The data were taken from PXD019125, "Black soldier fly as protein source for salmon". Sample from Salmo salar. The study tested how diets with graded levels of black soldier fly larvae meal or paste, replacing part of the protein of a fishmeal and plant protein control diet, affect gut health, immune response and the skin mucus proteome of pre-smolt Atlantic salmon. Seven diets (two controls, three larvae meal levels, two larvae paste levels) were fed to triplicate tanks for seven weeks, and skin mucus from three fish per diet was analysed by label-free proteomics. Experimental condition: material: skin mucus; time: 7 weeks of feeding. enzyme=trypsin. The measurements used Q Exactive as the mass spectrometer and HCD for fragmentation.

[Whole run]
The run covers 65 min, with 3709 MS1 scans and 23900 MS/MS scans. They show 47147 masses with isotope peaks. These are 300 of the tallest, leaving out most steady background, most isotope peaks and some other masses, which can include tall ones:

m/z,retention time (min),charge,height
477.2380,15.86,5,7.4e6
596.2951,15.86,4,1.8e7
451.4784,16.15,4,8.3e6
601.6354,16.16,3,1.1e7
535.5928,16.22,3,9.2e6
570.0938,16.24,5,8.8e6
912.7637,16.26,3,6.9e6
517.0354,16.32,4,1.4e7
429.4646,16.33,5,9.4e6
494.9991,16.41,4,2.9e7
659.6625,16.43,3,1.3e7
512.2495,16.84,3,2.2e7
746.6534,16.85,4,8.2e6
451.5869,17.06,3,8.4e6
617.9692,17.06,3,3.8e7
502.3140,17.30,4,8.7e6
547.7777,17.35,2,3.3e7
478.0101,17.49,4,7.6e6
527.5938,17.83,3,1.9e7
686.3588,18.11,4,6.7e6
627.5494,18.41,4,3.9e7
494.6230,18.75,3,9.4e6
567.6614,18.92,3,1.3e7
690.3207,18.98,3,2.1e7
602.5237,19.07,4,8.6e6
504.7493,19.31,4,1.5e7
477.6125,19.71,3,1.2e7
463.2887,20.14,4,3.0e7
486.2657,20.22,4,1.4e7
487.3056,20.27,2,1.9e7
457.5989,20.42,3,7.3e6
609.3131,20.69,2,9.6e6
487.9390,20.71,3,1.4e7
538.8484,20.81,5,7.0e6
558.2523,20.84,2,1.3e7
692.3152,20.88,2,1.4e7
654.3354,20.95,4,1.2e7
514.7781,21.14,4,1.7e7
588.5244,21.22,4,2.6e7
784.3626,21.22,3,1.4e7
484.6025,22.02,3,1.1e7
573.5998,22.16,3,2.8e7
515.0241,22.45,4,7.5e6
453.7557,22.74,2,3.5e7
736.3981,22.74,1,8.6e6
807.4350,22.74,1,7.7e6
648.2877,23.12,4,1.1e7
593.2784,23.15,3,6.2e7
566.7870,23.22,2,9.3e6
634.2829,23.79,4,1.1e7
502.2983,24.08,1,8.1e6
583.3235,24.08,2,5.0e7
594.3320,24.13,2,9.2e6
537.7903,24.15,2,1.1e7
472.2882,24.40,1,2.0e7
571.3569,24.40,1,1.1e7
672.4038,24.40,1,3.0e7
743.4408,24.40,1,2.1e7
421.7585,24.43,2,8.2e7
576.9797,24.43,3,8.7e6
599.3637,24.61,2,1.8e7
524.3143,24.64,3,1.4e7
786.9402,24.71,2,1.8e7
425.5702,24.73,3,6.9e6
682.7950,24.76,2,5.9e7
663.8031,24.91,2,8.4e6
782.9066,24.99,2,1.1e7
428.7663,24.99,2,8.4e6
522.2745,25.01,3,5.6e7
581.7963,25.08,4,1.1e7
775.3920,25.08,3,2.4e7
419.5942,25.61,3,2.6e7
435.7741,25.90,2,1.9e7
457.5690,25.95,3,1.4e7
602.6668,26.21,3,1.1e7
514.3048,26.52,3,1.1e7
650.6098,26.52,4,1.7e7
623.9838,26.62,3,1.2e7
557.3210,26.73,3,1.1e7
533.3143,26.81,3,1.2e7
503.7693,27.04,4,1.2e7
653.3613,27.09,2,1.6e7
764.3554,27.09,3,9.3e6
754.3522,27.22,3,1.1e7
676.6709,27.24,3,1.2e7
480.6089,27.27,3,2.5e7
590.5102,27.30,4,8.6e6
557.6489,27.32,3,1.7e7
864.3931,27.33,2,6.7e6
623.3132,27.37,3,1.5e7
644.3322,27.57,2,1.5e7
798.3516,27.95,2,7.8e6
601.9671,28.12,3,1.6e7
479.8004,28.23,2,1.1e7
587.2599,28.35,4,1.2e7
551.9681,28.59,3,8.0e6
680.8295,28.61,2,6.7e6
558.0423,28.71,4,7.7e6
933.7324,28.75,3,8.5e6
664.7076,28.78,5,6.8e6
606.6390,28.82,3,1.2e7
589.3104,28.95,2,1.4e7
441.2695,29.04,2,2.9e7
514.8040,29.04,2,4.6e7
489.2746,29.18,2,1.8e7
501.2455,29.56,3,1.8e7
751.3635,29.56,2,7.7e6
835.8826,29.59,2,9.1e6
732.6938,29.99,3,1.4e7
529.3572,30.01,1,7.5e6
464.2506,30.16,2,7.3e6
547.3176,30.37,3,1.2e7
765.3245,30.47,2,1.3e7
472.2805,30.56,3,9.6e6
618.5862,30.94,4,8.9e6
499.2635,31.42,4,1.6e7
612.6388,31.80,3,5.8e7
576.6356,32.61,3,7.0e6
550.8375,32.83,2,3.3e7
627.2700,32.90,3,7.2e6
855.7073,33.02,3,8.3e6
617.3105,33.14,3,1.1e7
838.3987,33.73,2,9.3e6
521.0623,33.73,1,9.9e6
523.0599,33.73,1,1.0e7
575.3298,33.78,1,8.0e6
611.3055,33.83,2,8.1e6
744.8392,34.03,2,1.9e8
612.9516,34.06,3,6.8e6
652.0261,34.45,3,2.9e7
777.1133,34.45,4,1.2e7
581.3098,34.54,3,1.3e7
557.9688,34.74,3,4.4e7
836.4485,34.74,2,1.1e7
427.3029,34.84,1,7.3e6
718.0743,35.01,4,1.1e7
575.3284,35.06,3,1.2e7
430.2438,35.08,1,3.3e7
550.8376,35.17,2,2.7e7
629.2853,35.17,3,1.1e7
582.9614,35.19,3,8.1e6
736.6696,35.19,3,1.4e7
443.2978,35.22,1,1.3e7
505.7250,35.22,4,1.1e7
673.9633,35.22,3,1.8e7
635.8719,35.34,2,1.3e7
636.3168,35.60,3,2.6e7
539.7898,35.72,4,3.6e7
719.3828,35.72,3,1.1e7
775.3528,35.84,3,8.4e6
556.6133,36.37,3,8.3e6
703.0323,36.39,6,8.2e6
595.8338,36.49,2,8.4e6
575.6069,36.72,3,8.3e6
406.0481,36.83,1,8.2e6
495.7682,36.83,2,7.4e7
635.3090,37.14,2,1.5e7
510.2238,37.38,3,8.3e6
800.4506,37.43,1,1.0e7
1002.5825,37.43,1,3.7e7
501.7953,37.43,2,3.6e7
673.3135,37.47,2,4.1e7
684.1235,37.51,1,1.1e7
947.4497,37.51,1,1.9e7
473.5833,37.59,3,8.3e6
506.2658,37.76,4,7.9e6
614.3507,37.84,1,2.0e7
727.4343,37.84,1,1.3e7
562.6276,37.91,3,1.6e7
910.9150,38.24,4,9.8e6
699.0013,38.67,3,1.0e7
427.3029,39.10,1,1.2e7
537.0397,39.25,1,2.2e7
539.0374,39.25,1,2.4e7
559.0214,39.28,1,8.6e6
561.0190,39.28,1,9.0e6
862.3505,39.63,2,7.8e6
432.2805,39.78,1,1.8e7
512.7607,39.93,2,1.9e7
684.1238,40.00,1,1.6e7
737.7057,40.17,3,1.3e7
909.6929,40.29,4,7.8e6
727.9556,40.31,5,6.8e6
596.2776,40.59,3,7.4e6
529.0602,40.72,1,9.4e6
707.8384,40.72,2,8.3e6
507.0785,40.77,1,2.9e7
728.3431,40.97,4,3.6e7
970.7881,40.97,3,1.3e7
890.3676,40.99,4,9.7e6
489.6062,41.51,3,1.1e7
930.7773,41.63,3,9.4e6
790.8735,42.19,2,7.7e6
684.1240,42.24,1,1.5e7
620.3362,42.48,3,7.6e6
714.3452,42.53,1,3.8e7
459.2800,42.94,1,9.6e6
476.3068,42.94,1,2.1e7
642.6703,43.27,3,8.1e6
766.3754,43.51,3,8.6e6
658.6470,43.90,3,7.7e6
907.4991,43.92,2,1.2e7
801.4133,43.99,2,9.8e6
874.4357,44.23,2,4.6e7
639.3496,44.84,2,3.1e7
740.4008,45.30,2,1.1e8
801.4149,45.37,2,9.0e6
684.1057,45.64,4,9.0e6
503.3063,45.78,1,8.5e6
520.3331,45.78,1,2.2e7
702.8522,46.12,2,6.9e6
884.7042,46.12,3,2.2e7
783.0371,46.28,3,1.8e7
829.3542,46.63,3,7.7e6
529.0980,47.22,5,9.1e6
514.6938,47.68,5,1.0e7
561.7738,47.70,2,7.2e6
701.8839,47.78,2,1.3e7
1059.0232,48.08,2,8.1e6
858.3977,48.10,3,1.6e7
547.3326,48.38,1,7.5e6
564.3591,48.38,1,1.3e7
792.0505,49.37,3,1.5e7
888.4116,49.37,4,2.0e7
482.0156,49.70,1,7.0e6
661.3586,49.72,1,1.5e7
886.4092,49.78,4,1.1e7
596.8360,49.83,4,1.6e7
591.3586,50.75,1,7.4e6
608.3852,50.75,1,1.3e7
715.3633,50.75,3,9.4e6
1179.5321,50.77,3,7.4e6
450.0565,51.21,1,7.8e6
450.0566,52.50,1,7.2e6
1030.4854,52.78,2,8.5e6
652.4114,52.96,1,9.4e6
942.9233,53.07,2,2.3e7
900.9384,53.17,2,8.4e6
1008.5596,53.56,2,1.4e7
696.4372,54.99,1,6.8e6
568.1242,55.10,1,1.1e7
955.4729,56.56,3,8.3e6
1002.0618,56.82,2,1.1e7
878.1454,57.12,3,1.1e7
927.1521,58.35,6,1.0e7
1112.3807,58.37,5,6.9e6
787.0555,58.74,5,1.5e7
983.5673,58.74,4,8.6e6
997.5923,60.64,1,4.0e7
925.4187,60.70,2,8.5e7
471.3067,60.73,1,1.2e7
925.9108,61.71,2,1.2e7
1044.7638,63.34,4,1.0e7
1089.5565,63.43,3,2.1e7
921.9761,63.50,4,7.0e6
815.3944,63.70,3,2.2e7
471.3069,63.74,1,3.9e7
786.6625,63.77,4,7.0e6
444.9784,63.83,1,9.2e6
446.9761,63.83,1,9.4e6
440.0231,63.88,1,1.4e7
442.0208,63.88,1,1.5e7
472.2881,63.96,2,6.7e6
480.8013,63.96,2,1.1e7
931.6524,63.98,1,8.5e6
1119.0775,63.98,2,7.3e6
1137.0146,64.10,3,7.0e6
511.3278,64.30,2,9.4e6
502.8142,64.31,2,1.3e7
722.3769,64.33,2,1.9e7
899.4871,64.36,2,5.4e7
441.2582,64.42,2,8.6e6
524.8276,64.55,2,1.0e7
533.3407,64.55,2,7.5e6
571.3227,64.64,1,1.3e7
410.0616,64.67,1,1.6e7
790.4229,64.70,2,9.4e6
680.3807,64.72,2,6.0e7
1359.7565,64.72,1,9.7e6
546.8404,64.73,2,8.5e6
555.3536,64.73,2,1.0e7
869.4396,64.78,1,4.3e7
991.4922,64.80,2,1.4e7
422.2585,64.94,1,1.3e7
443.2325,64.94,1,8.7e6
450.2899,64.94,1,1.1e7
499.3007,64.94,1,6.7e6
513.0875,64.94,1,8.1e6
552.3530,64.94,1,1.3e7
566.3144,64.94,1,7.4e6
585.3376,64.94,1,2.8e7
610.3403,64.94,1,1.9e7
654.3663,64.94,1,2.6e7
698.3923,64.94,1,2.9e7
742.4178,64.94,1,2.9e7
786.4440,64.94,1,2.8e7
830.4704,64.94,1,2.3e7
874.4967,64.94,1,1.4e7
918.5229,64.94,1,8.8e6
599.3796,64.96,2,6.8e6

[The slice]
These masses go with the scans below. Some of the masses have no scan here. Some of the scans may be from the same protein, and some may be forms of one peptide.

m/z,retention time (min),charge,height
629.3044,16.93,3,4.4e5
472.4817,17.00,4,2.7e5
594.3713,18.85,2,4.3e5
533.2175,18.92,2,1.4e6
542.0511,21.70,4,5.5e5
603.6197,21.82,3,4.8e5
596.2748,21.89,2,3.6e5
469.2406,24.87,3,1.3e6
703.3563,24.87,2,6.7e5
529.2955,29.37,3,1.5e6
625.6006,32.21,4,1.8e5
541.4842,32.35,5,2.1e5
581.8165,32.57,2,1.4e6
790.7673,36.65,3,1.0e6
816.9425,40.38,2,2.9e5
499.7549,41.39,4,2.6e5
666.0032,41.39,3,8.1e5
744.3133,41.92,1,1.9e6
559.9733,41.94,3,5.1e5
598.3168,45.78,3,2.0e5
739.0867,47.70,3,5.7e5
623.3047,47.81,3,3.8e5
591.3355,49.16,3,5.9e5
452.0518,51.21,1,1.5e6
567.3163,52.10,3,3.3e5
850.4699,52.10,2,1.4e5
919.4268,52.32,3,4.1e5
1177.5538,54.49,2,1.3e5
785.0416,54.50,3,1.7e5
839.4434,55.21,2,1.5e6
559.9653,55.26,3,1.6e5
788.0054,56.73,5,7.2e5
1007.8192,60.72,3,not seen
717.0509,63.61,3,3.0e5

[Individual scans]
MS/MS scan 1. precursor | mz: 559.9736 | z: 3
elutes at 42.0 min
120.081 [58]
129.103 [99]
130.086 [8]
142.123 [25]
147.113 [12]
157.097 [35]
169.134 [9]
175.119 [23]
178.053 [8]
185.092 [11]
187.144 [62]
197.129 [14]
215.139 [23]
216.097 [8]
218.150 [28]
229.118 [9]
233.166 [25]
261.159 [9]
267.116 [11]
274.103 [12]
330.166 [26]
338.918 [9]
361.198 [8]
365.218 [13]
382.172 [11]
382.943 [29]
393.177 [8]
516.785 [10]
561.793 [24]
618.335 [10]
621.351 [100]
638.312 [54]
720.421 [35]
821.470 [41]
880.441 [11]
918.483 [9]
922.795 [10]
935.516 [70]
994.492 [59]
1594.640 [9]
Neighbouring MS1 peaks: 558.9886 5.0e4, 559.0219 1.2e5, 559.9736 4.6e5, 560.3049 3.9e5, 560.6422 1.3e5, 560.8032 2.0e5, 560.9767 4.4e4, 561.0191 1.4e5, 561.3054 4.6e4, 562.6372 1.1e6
Interpreted peaks: 147.11 (y1), 218.15 (y2), 365.22 (y3), 638.31 (y6), 880.44 (y8), 994.49 (y9), 561.79 (y10²⁺), 618.34 (y11²⁺), 215.14 (b2), 129.10 (y1-H2O), 130.09 (y1-NH3), 197.13 (b2-H2O), 187.14 (a2), 274.10 (SGE internal), 330.17 (TLD internal), 120.08 (imm. F)
Proposed sequence: LTLDLKNEISGEFAK
Confidence: 99%
From: Annexin (LOC106570892, A0A1S3M7G8)

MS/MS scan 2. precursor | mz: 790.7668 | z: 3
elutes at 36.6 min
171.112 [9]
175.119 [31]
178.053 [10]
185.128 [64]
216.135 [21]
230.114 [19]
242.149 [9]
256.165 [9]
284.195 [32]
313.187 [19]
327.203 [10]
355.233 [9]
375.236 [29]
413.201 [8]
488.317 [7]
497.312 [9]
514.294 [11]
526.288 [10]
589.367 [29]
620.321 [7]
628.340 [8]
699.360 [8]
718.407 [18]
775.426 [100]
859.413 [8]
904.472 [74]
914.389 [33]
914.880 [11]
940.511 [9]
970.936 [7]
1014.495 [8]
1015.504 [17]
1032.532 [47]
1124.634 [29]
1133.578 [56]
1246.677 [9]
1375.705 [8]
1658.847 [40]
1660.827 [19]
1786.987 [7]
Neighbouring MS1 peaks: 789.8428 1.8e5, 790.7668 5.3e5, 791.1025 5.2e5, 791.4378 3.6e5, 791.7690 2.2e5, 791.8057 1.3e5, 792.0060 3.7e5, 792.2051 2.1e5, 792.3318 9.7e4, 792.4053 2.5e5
Interpreted peaks: 175.12 (y1), 375.24 (y3), 488.32 (y4), 589.37 (y5), 718.41 (y6), 775.43 (y7), 904.47 (y8), 1032.53 (y9), 1133.58 (y10), 1246.68 (y11), 1375.71 (y12), 1658.85 (y15), 185.13 (b2), 284.20 (b3), 355.23 (b4), 497.31 (b6), 1124.63 (b12), 1015.50 (y9-NH3), 171.11 (AV internal), 216.14 (SK internal), 230.11 (TQ internal), 242.15 (AVA internal), 313.19 (SKP internal), 413.20 (PSVE internal), 526.29 (PSVEI internal)
Proposed sequence: IAVAAASKPSVEITQEGETLSIR
Confidence: 99%
From: Cellular retinoic acid-binding protein 2 (LOC106605806, A0A1S3RYB5)

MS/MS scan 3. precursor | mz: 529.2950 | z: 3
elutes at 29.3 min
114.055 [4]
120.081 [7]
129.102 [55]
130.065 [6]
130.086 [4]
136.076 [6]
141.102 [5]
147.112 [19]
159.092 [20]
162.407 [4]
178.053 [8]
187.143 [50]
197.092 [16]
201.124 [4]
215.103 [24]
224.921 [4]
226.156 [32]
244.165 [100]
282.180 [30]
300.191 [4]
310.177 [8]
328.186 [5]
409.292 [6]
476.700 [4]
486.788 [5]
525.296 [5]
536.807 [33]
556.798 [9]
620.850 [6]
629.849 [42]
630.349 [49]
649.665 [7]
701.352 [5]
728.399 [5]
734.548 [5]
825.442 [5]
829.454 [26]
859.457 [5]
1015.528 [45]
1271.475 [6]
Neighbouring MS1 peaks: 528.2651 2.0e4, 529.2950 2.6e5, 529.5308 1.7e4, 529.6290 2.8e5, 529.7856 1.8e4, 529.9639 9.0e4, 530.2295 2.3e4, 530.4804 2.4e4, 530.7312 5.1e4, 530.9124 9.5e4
Interpreted peaks: 147.11 (y1), 244.17 (y2), 536.81 (y10²⁺), 629.85 (y11²⁺), 114.06 (b1), 215.10 (b2), 328.19 (b3), 129.10 (y1-H2O), 130.09 (y1-NH3), 226.16 (y2-H2O), 728.40 (y13-NH3²⁺), 197.09 (b2-H2O), 310.18 (b3-H2O), 300.19 (a3), 201.12 (SI internal), 159.09 (imm. W), 630.35 (y11²⁺ 13C)
Proposed sequence: (ac)-ATLWTGERGSIKPK
Confidence: 90%
From: Annexin (LOC106570892, A0A1S3M7G8)

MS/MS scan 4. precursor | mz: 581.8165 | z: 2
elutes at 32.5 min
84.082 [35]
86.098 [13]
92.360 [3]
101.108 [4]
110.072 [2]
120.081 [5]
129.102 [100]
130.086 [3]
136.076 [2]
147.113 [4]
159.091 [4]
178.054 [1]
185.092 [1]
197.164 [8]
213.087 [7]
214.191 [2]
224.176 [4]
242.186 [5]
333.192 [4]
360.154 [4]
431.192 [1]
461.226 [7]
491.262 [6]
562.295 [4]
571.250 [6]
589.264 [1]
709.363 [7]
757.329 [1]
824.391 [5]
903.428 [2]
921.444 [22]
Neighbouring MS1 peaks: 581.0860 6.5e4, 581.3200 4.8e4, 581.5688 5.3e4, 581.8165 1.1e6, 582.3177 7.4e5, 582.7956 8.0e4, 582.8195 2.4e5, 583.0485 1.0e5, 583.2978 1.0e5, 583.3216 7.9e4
Interpreted peaks: 147.11 (y1), 333.19 (y2), 491.26 (y4), 562.30 (y5), 709.36 (y6), 824.39 (y7), 921.44 (y8), 461.23 (y8²⁺), 242.19 (b2), 129.10 (y1-H2O), 130.09 (y1-NH3), 903.43 (y8-H2O), 224.18 (b2-H2O), 101.11 (a1), 214.19 (a2), 360.15 (PDF internal), 431.19 (PDFA internal), 589.26 (PDFAGT internal), 84.08 (imm. K-NH3), 86.10 (imm. L/I), 120.08 (imm. F), 159.09 (imm. W)
Proposed sequence: KIPDFAGTWK
Confidence: 99%
From: Cellular retinoic acid-binding protein 2 (LOC106605806, A0A1S3RYB5)

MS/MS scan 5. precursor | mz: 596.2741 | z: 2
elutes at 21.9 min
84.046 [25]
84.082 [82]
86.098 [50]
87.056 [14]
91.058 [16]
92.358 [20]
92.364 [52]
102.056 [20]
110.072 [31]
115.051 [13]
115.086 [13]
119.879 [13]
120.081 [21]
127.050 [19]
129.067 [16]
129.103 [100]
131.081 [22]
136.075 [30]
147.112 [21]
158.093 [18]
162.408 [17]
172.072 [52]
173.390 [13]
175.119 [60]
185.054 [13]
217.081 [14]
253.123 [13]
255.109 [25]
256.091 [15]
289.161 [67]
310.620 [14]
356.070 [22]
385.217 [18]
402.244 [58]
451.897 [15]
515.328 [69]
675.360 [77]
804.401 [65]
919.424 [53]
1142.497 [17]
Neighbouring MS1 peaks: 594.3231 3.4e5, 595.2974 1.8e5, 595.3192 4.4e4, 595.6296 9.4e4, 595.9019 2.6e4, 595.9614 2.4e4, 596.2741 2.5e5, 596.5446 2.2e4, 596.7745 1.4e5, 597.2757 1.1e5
Interpreted peaks: 175.12 (y1), 289.16 (y2), 402.24 (y3), 515.33 (y4), 675.36 (y5), 804.40 (y6), 919.42 (y7), 115.05 (b2), 172.07 (b3), 158.09 (y1-NH3), 385.22 (y3-NH3), 255.11 (b4-H2O), 87.06 (a2), 217.08 (TD internal), 84.05 (imm. E-H2O), 86.10 (imm. L/I), 102.06 (imm. E)
Proposed sequence: GGGTDEC(cam)ILNR
Confidence: 99%
From: Annexin (LOC106570892, A0A1S3M7G8)

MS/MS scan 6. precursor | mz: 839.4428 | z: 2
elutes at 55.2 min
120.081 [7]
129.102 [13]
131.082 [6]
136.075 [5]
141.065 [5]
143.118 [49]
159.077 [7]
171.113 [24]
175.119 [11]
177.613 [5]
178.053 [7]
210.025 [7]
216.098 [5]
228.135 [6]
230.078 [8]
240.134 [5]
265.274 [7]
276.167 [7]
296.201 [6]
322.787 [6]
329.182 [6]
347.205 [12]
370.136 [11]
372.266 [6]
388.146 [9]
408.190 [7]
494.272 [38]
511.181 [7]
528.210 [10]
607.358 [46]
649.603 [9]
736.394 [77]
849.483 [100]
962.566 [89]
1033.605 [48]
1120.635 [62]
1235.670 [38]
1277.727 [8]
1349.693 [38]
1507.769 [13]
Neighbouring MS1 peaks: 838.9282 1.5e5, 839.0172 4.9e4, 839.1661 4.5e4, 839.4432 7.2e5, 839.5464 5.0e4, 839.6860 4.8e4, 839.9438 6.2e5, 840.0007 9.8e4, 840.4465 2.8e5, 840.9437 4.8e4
Interpreted peaks: 175.12 (y1), 276.17 (y2), 347.21 (y3), 494.27 (y4), 607.36 (y5), 736.39 (y6), 849.48 (y7), 962.57 (y8), 1033.61 (y9), 1120.64 (y10), 1235.67 (y11), 1507.77 (y14), 171.11 (b2), 228.14 (b3), 329.18 (b4), 143.12 (a2), 131.08 (GT-CO internal), 141.07 (GT-H2O internal), 159.08 (GT internal), 216.10 (TN internal), 230.08 (ND internal), 388.15 (GTND internal), 120.08 (imm. F)
Proposed sequence: GIGTNDSALIEIFATR
Confidence: 99%
From: Annexin (LOC106570892, A0A1S3M7G8)

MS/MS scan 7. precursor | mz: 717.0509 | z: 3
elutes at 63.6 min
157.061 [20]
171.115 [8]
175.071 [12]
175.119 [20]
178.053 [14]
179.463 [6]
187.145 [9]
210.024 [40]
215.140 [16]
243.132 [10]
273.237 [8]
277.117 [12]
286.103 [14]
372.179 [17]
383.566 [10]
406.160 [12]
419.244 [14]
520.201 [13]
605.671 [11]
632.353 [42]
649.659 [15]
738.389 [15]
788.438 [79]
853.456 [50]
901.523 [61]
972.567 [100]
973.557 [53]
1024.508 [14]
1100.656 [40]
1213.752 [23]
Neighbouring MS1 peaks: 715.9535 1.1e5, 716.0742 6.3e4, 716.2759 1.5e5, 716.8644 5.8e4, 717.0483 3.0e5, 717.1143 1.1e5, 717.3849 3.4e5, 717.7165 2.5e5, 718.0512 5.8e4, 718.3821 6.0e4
Interpreted peaks: 175.12 (y1), 419.24 (y3), 632.35 (y5), 788.44 (y7), 901.52 (y8), 972.57 (y9), 1100.66 (y10), 1213.75 (y11), 175.07 (b2), 157.06 (b2-H2O), 286.10 (b3-H2O), 215.14 (EL-CO internal), 243.13 (EL internal), 277.12 (FE internal), 372.18 (EEL internal), 406.16 (FEE internal), 520.20 (ENFE internal)
Proposed sequence: SSENFEELLKALGVNVMLR
Confidence: 99%
From: Cellular retinoic acid-binding protein 2 (LOC106605806, A0A1S3RYB5)

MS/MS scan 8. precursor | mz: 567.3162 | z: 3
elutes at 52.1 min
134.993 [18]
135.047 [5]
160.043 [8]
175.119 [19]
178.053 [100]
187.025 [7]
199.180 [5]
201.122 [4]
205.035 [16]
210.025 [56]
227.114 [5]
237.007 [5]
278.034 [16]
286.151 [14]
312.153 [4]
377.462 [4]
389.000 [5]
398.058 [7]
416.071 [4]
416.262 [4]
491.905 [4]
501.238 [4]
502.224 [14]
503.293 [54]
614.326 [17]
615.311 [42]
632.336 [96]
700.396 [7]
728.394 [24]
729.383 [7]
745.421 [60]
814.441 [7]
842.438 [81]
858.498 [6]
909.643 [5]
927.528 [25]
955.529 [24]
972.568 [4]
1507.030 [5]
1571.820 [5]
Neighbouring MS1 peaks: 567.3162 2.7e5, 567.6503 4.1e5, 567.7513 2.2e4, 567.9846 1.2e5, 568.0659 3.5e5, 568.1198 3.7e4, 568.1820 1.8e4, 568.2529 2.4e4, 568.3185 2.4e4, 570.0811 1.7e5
Interpreted peaks: 175.12 (y1), 416.26 (y3), 503.29 (y4), 632.34 (y5), 745.42 (y6), 858.50 (y7), 502.22 (b4), 615.31 (b5), 728.39 (b6), 842.44 (b7), 955.53 (b8), 286.15 (y2-NH3), 614.33 (y5-H2O), 227.11 (b2-NH3), 700.40 (a6), 814.44 (a7), 927.53 (a8), 201.12 (SL internal)
Proposed sequence: SREELLNLLESLQR
Confidence: 99%
From: Heme-binding protein 2 (hebp2, A0A1S3S9X7)

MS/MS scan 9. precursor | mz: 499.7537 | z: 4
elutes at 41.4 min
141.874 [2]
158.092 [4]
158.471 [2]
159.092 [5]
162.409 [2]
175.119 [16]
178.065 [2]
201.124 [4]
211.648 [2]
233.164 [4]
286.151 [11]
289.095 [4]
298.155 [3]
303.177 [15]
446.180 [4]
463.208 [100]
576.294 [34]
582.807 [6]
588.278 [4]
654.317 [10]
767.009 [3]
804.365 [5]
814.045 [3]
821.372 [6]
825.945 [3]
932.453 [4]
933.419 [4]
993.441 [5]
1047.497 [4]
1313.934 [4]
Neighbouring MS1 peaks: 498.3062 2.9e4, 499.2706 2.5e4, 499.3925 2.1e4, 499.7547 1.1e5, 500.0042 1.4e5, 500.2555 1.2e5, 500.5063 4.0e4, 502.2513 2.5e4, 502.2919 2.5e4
Interpreted peaks: 175.12 (y1), 303.18 (y2), 463.21 (y3), 576.29 (y4), 158.09 (b2²⁺), 588.28 (b5), 804.37 (b7), 932.45 (b8), 654.32 (b11²⁺), 286.15 (y2-NH3), 446.18 (y3-NH3), 298.16 (b2-NH3), 289.10 (C(cam)Q internal), 159.09 (imm. W)
Proposed sequence: KWGTDESKFIDILC(cam)QR
Confidence: 99%
From: Annexin (LOC106570892, A0A1S3M7G8)

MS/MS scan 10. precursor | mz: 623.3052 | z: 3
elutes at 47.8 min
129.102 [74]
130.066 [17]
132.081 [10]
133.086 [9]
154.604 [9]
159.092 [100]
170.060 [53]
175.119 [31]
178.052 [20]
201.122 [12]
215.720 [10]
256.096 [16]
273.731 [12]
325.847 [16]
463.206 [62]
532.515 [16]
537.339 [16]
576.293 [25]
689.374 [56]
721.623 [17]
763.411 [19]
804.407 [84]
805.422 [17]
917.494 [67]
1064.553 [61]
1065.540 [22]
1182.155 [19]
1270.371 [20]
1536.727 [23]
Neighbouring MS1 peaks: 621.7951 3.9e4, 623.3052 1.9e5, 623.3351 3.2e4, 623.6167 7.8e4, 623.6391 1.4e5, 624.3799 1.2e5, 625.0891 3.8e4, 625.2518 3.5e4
Against scan 9, this peptide measures about 128.09 Da lighter. The peaks in common include scan 9's y1, y3 and y4.
Interpreted peaks: 175.12 (y1), 463.21 (y3), 576.29 (y4), 689.37 (y5), 804.41 (y6), 917.49 (y7), 1064.55 (y8), 159.09 (imm. W)
Proposed sequence: WGTDESKFIDILC(cam)QR
Confidence: 99%
From: Annexin (LOC106570892, A0A1S3M7G8)

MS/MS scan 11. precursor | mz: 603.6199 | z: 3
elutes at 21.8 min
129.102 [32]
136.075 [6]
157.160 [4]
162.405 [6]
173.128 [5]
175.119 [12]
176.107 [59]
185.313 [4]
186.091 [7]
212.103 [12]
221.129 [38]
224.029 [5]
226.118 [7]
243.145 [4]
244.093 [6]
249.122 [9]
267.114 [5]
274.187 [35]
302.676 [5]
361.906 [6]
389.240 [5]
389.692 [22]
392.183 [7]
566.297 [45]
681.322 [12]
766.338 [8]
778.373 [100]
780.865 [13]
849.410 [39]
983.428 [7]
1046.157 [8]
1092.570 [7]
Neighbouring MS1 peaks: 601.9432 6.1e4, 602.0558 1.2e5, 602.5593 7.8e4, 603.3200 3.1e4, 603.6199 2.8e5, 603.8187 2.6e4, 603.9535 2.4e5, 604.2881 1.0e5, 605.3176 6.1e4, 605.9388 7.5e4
Interpreted peaks: 175.12 (y1), 274.19 (y2), 566.30 (y4), 681.32 (y5), 778.37 (y6), 389.69 (y6²⁺), 849.41 (y7), 780.87 (y13²⁺), 249.12 (b2), 221.13 (a2), 212.10 (PN internal), 243.15 (NK internal), 244.09 (NE internal), 392.18 (YEV internal), 136.08 (imm. Y)
Proposed sequence: FTPNEENKAPDYEVR
Confidence: 99%
From: Heme-binding protein 2 (hebp2, A0A1S3S9X7)

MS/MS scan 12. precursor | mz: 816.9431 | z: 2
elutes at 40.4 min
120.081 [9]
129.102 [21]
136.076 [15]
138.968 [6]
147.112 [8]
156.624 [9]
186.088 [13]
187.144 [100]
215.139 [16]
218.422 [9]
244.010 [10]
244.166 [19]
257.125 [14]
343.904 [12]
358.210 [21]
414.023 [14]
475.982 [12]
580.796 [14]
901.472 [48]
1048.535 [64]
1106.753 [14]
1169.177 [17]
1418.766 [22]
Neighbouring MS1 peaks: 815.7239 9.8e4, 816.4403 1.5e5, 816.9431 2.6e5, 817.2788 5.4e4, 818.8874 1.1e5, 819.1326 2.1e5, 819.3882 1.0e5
Interpreted peaks: 147.11 (y1), 244.17 (y2), 358.21 (y3), 901.47 (y8), 1048.54 (y9), 215.14 (b2), 129.10 (y1-H2O), 187.14 (a2), 186.09 (GQ internal), 257.13 (GQA internal), 120.08 (imm. F)
Proposed sequence: TIGQALFSTNLQNPK selected as M+1
Confidence: 90%
From: Heme-binding protein 2 (hebp2, A0A1S3S9X7)

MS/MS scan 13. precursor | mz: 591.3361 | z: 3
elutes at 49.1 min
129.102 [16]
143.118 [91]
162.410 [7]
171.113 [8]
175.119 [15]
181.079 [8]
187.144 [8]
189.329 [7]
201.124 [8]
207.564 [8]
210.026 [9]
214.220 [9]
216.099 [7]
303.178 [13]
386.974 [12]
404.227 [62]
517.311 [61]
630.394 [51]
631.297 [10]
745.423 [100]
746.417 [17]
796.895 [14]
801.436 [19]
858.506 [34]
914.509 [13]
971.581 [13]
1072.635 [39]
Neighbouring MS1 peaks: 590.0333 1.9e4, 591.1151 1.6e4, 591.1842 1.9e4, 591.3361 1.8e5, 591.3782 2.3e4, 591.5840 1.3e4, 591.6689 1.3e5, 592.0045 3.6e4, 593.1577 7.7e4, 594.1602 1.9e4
Interpreted peaks: 175.12 (y1), 303.18 (y2), 404.23 (y3), 517.31 (y4), 630.39 (y5), 745.42 (y6), 858.51 (y7), 971.58 (y8), 1072.64 (y9), 801.44 (y14²⁺), 171.11 (b2), 143.12 (a2), 216.10 (TN internal)
Proposed sequence: GLGTNEKTLIDILTQR
Confidence: 99%
From: Annexin (LOC106570892, A0A1S3M7G8)

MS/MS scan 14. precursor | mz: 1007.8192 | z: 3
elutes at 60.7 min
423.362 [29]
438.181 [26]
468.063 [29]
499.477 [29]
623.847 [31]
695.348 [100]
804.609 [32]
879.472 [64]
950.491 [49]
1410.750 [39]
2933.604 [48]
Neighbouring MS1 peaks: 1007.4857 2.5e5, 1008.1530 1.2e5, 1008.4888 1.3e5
Interpreted peaks: 695.35 (y6), 879.47 (y8), 950.49 (y9)
Proposed sequence: TYQTTNWVSTTLTGMEQQAAISTGFQR selected as M+1
Confidence: 60%
Competing matches: other, probability 40%
From: Heme-binding protein 2 (hebp2, A0A1S3S9X7), if the peptide is right

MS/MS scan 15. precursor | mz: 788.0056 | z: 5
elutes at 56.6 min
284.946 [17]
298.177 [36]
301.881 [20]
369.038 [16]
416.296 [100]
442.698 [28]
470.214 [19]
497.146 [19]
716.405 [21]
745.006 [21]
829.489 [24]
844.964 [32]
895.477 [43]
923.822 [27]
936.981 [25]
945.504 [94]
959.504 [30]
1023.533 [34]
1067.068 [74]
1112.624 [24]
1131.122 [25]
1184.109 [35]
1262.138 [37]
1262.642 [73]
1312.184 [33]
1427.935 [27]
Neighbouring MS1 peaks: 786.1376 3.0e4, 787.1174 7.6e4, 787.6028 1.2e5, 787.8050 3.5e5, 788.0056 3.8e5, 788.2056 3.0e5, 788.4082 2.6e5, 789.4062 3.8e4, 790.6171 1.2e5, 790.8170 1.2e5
Interpreted peaks: 416.30 (y3), 716.41 (y6), 829.49 (y7), 945.50 (y16²⁺), 1023.53 (y18²⁺), 1067.07 (y19²⁺), 1262.14 (y23²⁺), 936.98 (y16-NH3²⁺), 298.18 (b3-H2O), 1262.64 (y23²⁺ 13C)
Proposed sequence: LTTPSYGDLNHLVSATMSGVTTC(cam)LRFPGQLNADLRK selected as M+2
Confidence: 60%
Competing matches: other, probability 40%
From: Tubulin beta chain (TBB1, C0H808), if the peptide is right

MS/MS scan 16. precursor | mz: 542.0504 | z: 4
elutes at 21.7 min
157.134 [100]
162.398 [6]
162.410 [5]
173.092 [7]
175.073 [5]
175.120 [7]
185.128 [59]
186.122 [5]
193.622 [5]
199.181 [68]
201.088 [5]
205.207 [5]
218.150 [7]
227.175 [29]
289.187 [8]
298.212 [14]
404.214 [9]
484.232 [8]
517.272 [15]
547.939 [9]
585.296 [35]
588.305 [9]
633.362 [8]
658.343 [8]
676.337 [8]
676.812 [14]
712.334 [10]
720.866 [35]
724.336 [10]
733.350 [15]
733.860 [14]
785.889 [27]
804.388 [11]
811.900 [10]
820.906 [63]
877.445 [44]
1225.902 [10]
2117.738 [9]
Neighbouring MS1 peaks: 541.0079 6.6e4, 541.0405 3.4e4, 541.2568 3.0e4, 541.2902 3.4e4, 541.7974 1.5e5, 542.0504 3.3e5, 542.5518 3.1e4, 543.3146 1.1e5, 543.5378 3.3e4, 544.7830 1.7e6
Interpreted peaks: 218.15 (y2), 289.19 (y3), 404.21 (y4), 720.87 (y13²⁺), 820.91 (y15²⁺), 877.45 (y16²⁺), 585.30 (y16³⁺), 185.13 (b2), 298.21 (b3), 484.23 (y9-NH3²⁺), 811.90 (y15-H2O²⁺), 157.13 (a2), 173.09 (AE-CO internal), 186.12 (GK internal), 199.18 (IL-CO internal), 201.09 (AE internal), 227.18 (IL internal)
Proposed sequence: AILILAEGKRDENTHVDAAK selected as M+1
Confidence: 90%
From: Annexin (LOC106570892, A0A1S3M7G8)

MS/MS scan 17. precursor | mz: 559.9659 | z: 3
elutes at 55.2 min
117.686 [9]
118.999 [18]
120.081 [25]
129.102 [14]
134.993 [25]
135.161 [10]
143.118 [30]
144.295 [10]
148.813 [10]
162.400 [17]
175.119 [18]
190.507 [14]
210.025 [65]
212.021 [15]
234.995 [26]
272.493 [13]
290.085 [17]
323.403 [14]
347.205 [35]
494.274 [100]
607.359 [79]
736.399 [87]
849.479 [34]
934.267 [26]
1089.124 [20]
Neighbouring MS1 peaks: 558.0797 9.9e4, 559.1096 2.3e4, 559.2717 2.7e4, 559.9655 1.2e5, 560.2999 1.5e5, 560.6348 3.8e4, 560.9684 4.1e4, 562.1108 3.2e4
Same neutral mass as scan 6, at another charge and at about the same time. The peaks in common include scan 6's y1, y3, y4, y5, y6 and y7.
Interpreted peaks: 175.12 (y1), 347.21 (y3), 494.27 (y4), 607.36 (y5), 736.40 (y6), 849.48 (y7), 143.12 (a2), 120.08 (imm. F)
Proposed sequence: GIGTNDSALIEIFATR
Confidence: 90%
From: Annexin (LOC106570892, A0A1S3M7G8)

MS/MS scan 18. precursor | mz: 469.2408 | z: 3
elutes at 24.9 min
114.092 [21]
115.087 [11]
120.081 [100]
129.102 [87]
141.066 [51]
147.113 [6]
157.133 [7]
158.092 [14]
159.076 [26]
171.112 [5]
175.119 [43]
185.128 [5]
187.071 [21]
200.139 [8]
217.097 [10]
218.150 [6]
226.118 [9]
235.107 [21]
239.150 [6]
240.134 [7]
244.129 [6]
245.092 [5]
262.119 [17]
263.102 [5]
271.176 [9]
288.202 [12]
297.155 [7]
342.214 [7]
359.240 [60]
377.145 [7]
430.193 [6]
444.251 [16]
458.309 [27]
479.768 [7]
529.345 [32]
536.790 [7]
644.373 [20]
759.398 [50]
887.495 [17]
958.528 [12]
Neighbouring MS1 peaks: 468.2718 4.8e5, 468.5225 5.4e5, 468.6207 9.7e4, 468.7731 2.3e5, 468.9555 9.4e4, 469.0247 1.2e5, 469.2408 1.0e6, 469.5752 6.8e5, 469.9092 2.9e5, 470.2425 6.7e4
Interpreted peaks: 175.12 (y1), 288.20 (y2), 359.24 (y3), 458.31 (y4), 529.35 (y5), 644.37 (y6), 759.40 (y7), 887.50 (y8), 444.25 (y8²⁺), 958.53 (y9), 479.77 (y9²⁺), 536.79 (y10²⁺), 187.07 (b2), 158.09 (y1-NH3), 271.18 (y2-NH3), 342.21 (y3-NH3), 159.08 (a2), 157.13 (AL-CO internal), 171.11 (AV internal), 185.13 (AL internal), 200.14 (AK internal), 235.11 (DF-CO internal), 244.13 (KD internal), 262.12 (FN internal), 263.10 (DF internal), 377.15 (DFN internal), 430.19 (AKDD internal), 120.08 (imm. F)
Proposed sequence: ADFNAKDDAVALR
Confidence: 99%
From: Annexin (LOC106570892, A0A1S3M7G8)

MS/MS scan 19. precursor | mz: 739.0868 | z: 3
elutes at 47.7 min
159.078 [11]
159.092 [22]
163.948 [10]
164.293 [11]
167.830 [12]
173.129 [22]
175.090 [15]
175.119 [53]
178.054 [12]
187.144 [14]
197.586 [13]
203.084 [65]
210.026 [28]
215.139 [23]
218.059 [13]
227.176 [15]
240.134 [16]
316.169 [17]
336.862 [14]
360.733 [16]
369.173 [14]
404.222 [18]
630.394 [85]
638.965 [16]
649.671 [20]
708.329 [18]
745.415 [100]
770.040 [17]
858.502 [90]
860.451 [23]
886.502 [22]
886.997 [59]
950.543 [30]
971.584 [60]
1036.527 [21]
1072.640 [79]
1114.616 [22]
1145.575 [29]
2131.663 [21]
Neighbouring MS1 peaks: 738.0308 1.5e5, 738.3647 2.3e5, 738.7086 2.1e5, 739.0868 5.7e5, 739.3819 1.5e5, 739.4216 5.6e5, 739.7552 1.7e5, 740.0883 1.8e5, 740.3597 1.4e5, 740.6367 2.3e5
Relative to scan 13, this peptide measures about 443.25 Da heavier. Shared peaks include scan 13's y1, y3, y5, y6, y7, y8 and y9.
Interpreted peaks: 175.12 (y1), 404.22 (y3), 630.39 (y5), 745.42 (y6), 858.50 (y7), 971.58 (y8), 1072.64 (y9), 886.50 (y16²⁺), 950.54 (y17²⁺), 203.08 (b2), 316.17 (b3), 175.09 (a2), 159.08 (GT internal), 187.14 (TL-CO internal), 215.14 (TL internal), 227.18 (LI internal)
Proposed sequence: MAIKGLGTNEKTLIDILTQR
Confidence: 99%
From: Annexin (LOC106570892, A0A1S3M7G8)

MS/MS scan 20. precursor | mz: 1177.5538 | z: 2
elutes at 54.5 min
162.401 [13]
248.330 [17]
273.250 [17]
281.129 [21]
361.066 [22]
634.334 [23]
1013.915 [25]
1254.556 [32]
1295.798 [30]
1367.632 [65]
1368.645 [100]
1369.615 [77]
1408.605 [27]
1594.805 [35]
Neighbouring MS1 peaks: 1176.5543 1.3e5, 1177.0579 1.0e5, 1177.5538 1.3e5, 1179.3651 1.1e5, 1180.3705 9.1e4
Interpreted peaks: 634.33 (y5), 1254.56 (y11), 1367.63 (y12), 1368.65 (y12 13C)
Proposed sequence: EITNDGELILTMSADDVVC(cam)TR selected as M+2
Confidence: 35%
Competing matches: EITN(deam)DGELILTMSADDVVC(cam)TR selected as M+1, probability 25%; other, probability 40%
Deamidation and a 13C precursor both add about 1 Da.
From: Cellular retinoic acid-binding protein 2 (LOC106605806, A0A1S3RYB5), if the peptide is right

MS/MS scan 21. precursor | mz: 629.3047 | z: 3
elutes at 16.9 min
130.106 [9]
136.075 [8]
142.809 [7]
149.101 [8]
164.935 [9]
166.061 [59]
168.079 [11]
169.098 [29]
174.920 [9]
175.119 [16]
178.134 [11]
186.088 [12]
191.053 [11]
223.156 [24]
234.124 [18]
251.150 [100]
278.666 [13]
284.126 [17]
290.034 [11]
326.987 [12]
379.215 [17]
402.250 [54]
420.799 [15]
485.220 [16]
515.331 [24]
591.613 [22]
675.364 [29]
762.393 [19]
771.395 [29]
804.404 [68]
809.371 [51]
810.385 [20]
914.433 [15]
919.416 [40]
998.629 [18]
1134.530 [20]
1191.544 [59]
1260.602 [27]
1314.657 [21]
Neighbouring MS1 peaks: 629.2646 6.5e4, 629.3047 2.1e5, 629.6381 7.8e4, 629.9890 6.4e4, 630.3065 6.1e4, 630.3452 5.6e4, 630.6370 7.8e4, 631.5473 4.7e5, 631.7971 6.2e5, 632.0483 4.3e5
Compared with scan 5, the neutral mass is about 694.36 Da heavier. Shared peaks include scan 5's y1, y3, y4, y5, y6 and y7.
Interpreted peaks: 175.12 (y1), 402.25 (y3), 515.33 (y4), 675.36 (y5), 804.40 (y6), 919.42 (y7), 1134.53 (y10), 1191.54 (y11), 591.61 (y16³⁺), 251.15 (b2), 379.22 (b3), 809.37 (y15-H2O²⁺), 223.16 (a2), 186.09 (QG internal)
Proposed sequence: LHQGMKGGGTDEC(cam)ILNR
Confidence: 99%
From: Annexin (LOC106570892, A0A1S3M7G8)

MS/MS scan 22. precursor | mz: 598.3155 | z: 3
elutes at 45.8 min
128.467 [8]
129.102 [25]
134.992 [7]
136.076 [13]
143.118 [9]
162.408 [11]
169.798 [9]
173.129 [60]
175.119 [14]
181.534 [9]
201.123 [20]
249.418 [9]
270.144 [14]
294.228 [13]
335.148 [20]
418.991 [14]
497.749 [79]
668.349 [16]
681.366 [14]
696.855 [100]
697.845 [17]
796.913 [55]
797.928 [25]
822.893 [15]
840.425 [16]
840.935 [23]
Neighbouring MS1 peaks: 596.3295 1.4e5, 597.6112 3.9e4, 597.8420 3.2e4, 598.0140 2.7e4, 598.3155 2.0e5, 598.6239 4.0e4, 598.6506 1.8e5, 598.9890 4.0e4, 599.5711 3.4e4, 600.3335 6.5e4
Interpreted peaks: 175.12 (y1), 335.15 (y2), 497.75 (y7²⁺), 668.35 (y10²⁺), 696.86 (y11²⁺), 796.91 (y13²⁺), 840.43 (y14²⁺), 201.12 (b2), 270.14 (b3-H2O), 173.13 (a2)
Proposed sequence: LSSIGLLDNRLFEC(cam)R
Confidence: 98%
From: Cell surface A33 antigen (LOC106574896, A0ABM3D609)

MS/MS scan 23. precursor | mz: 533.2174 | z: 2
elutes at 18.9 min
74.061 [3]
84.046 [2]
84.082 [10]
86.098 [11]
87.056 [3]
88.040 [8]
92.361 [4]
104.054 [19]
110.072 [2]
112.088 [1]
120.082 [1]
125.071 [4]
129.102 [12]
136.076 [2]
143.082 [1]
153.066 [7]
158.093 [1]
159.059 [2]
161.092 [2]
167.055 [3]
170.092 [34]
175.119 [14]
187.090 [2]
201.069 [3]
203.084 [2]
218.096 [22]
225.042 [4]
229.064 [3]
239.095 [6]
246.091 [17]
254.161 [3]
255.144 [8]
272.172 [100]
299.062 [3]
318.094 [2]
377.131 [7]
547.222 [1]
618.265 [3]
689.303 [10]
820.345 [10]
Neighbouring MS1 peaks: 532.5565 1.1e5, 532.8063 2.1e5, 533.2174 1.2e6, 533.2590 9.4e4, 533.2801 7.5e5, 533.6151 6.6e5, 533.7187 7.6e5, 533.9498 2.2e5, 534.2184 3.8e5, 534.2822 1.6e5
Interpreted peaks: 175.12 (y1), 272.17 (y2), 618.27 (y5), 689.30 (y6), 820.35 (y7), 246.09 (b2), 377.13 (b3), 158.09 (y1-NH3), 254.16 (y2-H2O), 255.14 (y2-NH3), 229.06 (b2-NH3), 87.06 (a1), 218.10 (a2), 143.08 (AA internal), 203.08 (MA internal), 88.04 (imm. D), 104.05 (imm. M), 112.09 (imm. R-NH3)
Proposed sequence: NMMAAC(cam)DPR
Confidence: 99%
From: Tubulin beta chain (TBB1, C0H808)

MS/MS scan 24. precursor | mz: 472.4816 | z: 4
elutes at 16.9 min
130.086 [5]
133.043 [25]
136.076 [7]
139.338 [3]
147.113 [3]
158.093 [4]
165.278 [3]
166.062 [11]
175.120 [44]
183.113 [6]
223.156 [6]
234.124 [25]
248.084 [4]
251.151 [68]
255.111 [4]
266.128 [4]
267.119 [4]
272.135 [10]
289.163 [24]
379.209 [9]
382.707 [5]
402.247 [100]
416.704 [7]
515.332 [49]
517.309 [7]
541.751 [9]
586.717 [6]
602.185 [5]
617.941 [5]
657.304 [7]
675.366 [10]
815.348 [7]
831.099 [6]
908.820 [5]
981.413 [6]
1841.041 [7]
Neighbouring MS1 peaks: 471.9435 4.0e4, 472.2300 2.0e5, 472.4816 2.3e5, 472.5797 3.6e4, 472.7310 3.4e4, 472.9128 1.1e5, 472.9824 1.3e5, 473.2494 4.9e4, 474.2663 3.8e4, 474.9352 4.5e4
Interpreted peaks: 175.12 (y1), 289.16 (y2), 402.25 (y3), 515.33 (y4), 675.37 (y5), 251.15 (b2), 379.21 (b3), 158.09 (y1-NH3), 272.14 (y2-NH3), 223.16 (a2), 266.13 (HQ internal), 133.04 (imm. C(cam))
Proposed sequence: LHQGMKGGGTDEC(cam)ILNR selected as M+1
Confidence: 99%
From: Annexin (LOC106570892, A0A1S3M7G8)

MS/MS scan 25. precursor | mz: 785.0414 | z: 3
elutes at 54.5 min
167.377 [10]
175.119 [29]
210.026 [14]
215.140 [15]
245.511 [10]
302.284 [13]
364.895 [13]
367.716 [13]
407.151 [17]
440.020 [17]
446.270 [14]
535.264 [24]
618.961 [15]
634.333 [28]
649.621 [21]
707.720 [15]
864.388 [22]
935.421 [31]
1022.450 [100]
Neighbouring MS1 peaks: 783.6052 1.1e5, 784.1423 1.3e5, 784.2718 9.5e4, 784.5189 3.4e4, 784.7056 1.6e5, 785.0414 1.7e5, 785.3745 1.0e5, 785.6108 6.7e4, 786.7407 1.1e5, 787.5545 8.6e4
Interpreted peaks: 175.12 (y1), 535.26 (y4), 634.33 (y5), 864.39 (y7), 935.42 (y8), 1022.45 (y9), 215.14 (a2)
Proposed sequence: EITNDGELILTMSADDVVC(cam)TR selected as M+1
Confidence: 90%
From: Cellular retinoic acid-binding protein 2 (LOC106605806, A0A1S3RYB5)

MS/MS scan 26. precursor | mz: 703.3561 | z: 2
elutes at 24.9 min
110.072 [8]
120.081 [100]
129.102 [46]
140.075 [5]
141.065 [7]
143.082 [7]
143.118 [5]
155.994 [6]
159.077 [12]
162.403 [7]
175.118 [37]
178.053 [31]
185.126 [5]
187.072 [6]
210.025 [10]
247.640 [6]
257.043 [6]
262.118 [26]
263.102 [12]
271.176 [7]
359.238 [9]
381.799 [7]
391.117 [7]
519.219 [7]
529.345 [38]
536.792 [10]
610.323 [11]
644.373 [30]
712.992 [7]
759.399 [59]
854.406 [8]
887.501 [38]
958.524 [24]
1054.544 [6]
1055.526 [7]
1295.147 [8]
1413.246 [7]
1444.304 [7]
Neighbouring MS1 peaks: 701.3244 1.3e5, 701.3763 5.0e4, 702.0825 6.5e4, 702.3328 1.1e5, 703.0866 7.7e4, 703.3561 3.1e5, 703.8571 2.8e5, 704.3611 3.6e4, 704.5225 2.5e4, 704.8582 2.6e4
The same neutral mass as scan 18, in a different charge state and at about the same time. The peaks in common include that scan's y1, y3, y5, y6, y7, y8, y9 and y10²⁺.
Interpreted peaks: 175.12 (y1), 359.24 (y3), 529.35 (y5), 644.37 (y6), 759.40 (y7), 887.50 (y8), 958.52 (y9), 536.79 (y10²⁺), 610.32 (y11²⁺), 187.07 (b2), 519.22 (b5), 271.18 (y2-NH3), 159.08 (a2), 185.13 (AL internal), 262.12 (FN internal), 263.10 (DF internal), 120.08 (imm. F)
Proposed sequence: ADFNAKDDAVALR
Confidence: 99%
From: Annexin (LOC106570892, A0A1S3M7G8)

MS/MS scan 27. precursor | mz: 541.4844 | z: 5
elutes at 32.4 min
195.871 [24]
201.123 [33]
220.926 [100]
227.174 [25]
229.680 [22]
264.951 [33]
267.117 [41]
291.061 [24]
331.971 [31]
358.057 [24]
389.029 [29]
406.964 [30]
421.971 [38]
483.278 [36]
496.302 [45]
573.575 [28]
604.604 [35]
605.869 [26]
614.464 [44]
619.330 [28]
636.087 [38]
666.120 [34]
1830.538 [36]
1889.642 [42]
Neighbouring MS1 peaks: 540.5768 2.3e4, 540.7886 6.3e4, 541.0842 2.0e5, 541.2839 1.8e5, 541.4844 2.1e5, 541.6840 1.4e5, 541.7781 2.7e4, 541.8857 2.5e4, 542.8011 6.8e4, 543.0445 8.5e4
Interpreted peaks: -
Proposed sequence: no confident match

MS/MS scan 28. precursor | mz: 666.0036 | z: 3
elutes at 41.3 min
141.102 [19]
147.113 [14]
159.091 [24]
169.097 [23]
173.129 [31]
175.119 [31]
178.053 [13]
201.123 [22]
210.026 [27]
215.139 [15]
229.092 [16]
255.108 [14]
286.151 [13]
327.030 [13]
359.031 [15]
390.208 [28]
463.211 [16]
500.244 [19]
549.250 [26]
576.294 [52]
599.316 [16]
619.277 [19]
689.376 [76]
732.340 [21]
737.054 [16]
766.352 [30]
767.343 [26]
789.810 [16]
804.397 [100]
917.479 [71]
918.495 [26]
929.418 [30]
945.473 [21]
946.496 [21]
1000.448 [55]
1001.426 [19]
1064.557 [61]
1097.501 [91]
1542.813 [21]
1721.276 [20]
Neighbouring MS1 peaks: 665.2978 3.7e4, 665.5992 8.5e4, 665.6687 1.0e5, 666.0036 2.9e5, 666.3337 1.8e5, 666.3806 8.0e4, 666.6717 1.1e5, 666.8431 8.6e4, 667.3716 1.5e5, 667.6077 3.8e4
Same neutral mass as scan 9, in a different charge state and at about the same time. The peaks in common include that scan's y1, y3 and y4.
Interpreted peaks: 175.12 (y1), 463.21 (y3), 576.29 (y4), 689.38 (y5), 804.40 (y6), 917.48 (y7), 1064.56 (y8), 286.15 (y2-NH3), 159.09 (imm. W)
Proposed sequence: KWGTDESKFIDILC(cam)QR
Confidence: 90%
From: Annexin (LOC106570892, A0A1S3M7G8)
Apparently also in the isolation window: TVNNAVVTVPAYFNDSQR/3 at m/z 665.67, with 201.12 (b2), 390.21 (y3), 500.24 (b5), 599.32 (b6), 619.28 (y5), 766.35 (y6), 1000.45 (y8), 1097.50 (y9)

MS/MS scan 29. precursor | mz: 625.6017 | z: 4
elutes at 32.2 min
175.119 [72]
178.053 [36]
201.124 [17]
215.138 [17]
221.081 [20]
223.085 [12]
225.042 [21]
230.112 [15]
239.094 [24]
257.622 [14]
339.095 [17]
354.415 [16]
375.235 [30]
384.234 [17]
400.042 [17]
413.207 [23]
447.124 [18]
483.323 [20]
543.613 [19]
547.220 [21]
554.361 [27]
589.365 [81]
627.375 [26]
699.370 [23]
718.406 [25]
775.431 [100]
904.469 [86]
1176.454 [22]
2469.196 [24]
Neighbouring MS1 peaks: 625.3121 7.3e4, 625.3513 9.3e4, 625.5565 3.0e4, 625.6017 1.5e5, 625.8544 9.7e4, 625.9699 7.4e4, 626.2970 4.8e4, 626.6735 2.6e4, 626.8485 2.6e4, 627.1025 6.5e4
Interpreted peaks: 175.12 (y1), 375.24 (y3), 589.37 (y5), 718.41 (y6), 775.43 (y7), 904.47 (y8), 483.32 (b5), 554.36 (b6), 201.12 (LS internal), 215.14 (IT internal), 230.11 (TQ internal)
Proposed sequence: KIAVAAASKPSVEITQEGETLSIR selected as M+1
Confidence: 90%
From: Cellular retinoic acid-binding protein 2 (LOC106605806, A0A1S3RYB5)

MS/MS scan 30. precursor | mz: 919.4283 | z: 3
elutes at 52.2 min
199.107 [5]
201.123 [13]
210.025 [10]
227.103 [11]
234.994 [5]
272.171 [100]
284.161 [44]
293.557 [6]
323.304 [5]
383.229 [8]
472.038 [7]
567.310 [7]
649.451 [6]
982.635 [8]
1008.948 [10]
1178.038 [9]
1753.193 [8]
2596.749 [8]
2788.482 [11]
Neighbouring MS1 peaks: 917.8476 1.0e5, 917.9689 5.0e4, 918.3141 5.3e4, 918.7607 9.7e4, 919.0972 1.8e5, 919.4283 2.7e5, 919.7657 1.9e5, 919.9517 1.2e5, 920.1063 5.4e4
Interpreted peaks: 272.17 (y2), 201.12 (b2), 284.16 (b3-H2O), 383.23 (b4-H2O), 199.11 (PE-CO internal), 227.10 (PE internal)
Proposed sequence: SLTVPELTQQMFDAKNMMAAC(cam)DPR selected as M+2
Confidence: 55%
Competing matches: other, probability 45%
From: Tubulin beta chain (TBB1, C0H808), if the peptide is right

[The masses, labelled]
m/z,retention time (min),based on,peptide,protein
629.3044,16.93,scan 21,LHQGMKGGGTDEC(cam)ILNR,Annexin (A0A1S3M7G8)
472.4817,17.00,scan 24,LHQGMKGGGTDEC(cam)ILNR selected as M+1,Annexin (A0A1S3M7G8)
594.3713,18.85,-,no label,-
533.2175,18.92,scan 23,NMMAAC(cam)DPR,TBB1
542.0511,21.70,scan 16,AILILAEGKRDENTHVDAAK selected as M+1,Annexin (A0A1S3M7G8)
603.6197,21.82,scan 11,FTPNEENKAPDYEVR,hebp2
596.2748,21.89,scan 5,GGGTDEC(cam)ILNR,Annexin (A0A1S3M7G8)
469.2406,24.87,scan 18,ADFNAKDDAVALR,Annexin (A0A1S3M7G8)
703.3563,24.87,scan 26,ADFNAKDDAVALR,Annexin (A0A1S3M7G8)
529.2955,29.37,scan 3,(ac)-ATLWTGERGSIKPK,Annexin (A0A1S3M7G8)
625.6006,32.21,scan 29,KIAVAAASKPSVEITQEGETLSIR selected as M+1,Cellular retinoic acid-binding protein 2 (A0A1S3RYB5)
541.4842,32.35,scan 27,no label,-
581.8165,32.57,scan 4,KIPDFAGTWK,Cellular retinoic acid-binding protein 2 (A0A1S3RYB5)
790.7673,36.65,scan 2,IAVAAASKPSVEITQEGETLSIR,Cellular retinoic acid-binding protein 2 (A0A1S3RYB5)
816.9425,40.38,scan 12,TIGQALFSTNLQNPK selected as M+1,hebp2
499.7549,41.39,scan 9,KWGTDESKFIDILC(cam)QR,Annexin (A0A1S3M7G8)
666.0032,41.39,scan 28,KWGTDESKFIDILC(cam)QR,Annexin (A0A1S3M7G8)
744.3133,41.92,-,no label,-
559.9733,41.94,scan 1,LTLDLKNEISGEFAK,Annexin (A0A1S3M7G8)
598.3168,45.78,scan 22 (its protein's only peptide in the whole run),LSSIGLLDNRLFEC(cam)R,Cell surface A33 antigen (A0ABM3D609) (rests on one peptide)
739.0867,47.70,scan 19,MAIKGLGTNEKTLIDILTQR,Annexin (A0A1S3M7G8)
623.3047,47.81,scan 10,WGTDESKFIDILC(cam)QR,Annexin (A0A1S3M7G8)
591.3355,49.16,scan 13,GLGTNEKTLIDILTQR,Annexin (A0A1S3M7G8)
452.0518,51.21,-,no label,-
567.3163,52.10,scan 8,SREELLNLLESLQR,hebp2
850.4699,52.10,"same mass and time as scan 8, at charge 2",SREELLNLLESLQR,hebp2
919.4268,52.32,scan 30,SLTVPELTQQMFDAKNMMAAC(cam)DPR selected as M+2 (uncertain),"TBB1, if the peptide is right"
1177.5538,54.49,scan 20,EITNDGELILTMSADDVVC(cam)TR selected as M+2 (only a guess),"Cellular retinoic acid-binding protein 2 (A0A1S3RYB5), if the peptide is right"
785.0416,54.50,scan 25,EITNDGELILTMSADDVVC(cam)TR selected as M+1,Cellular retinoic acid-binding protein 2 (A0A1S3RYB5)
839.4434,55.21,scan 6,GIGTNDSALIEIFATR,Annexin (A0A1S3M7G8)
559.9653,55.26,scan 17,GIGTNDSALIEIFATR,Annexin (A0A1S3M7G8)
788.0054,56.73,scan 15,LTTPSYGDLNHLVSATMSGVTTC(cam)LRFPGQLNADLRK selected as M+2 (uncertain),"TBB1, if the peptide is right"
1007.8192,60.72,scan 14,TYQTTNWVSTTLTGMEQQAAISTGFQR selected as M+1 (uncertain),"hebp2, if the peptide is right"
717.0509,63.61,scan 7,SSENFEELLKALGVNVMLR,Cellular retinoic acid-binding protein 2 (A0A1S3RYB5)

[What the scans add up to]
- Scans 1, 3, 5, 6, 9, 10, 13, 16, 17, 18, 19, 21, 24, 26 and 28: 11 peptides of Annexin (LOC106570892, A0A1S3M7G8). These scans cover residues 2-48, 106-121, 141-175, 190-205 and 259-275 of its 324 residues.
- Scans 2, 4, 7, 25 and 29: 5 peptides of Cellular retinoic acid-binding protein 2 (LOC106605806, A0A1S3RYB5). These scans cover residues 4-13, 16-58 and 117-137 of its 142 residues. Scan 20 may belong here too.
- Scans 8, 11 and 12: 3 peptides of Heme-binding protein 2 (hebp2, A0A1S3S9X7). These scans cover residues 4-33 and 143-156 of its 193 residues. Scan 14 may belong here too.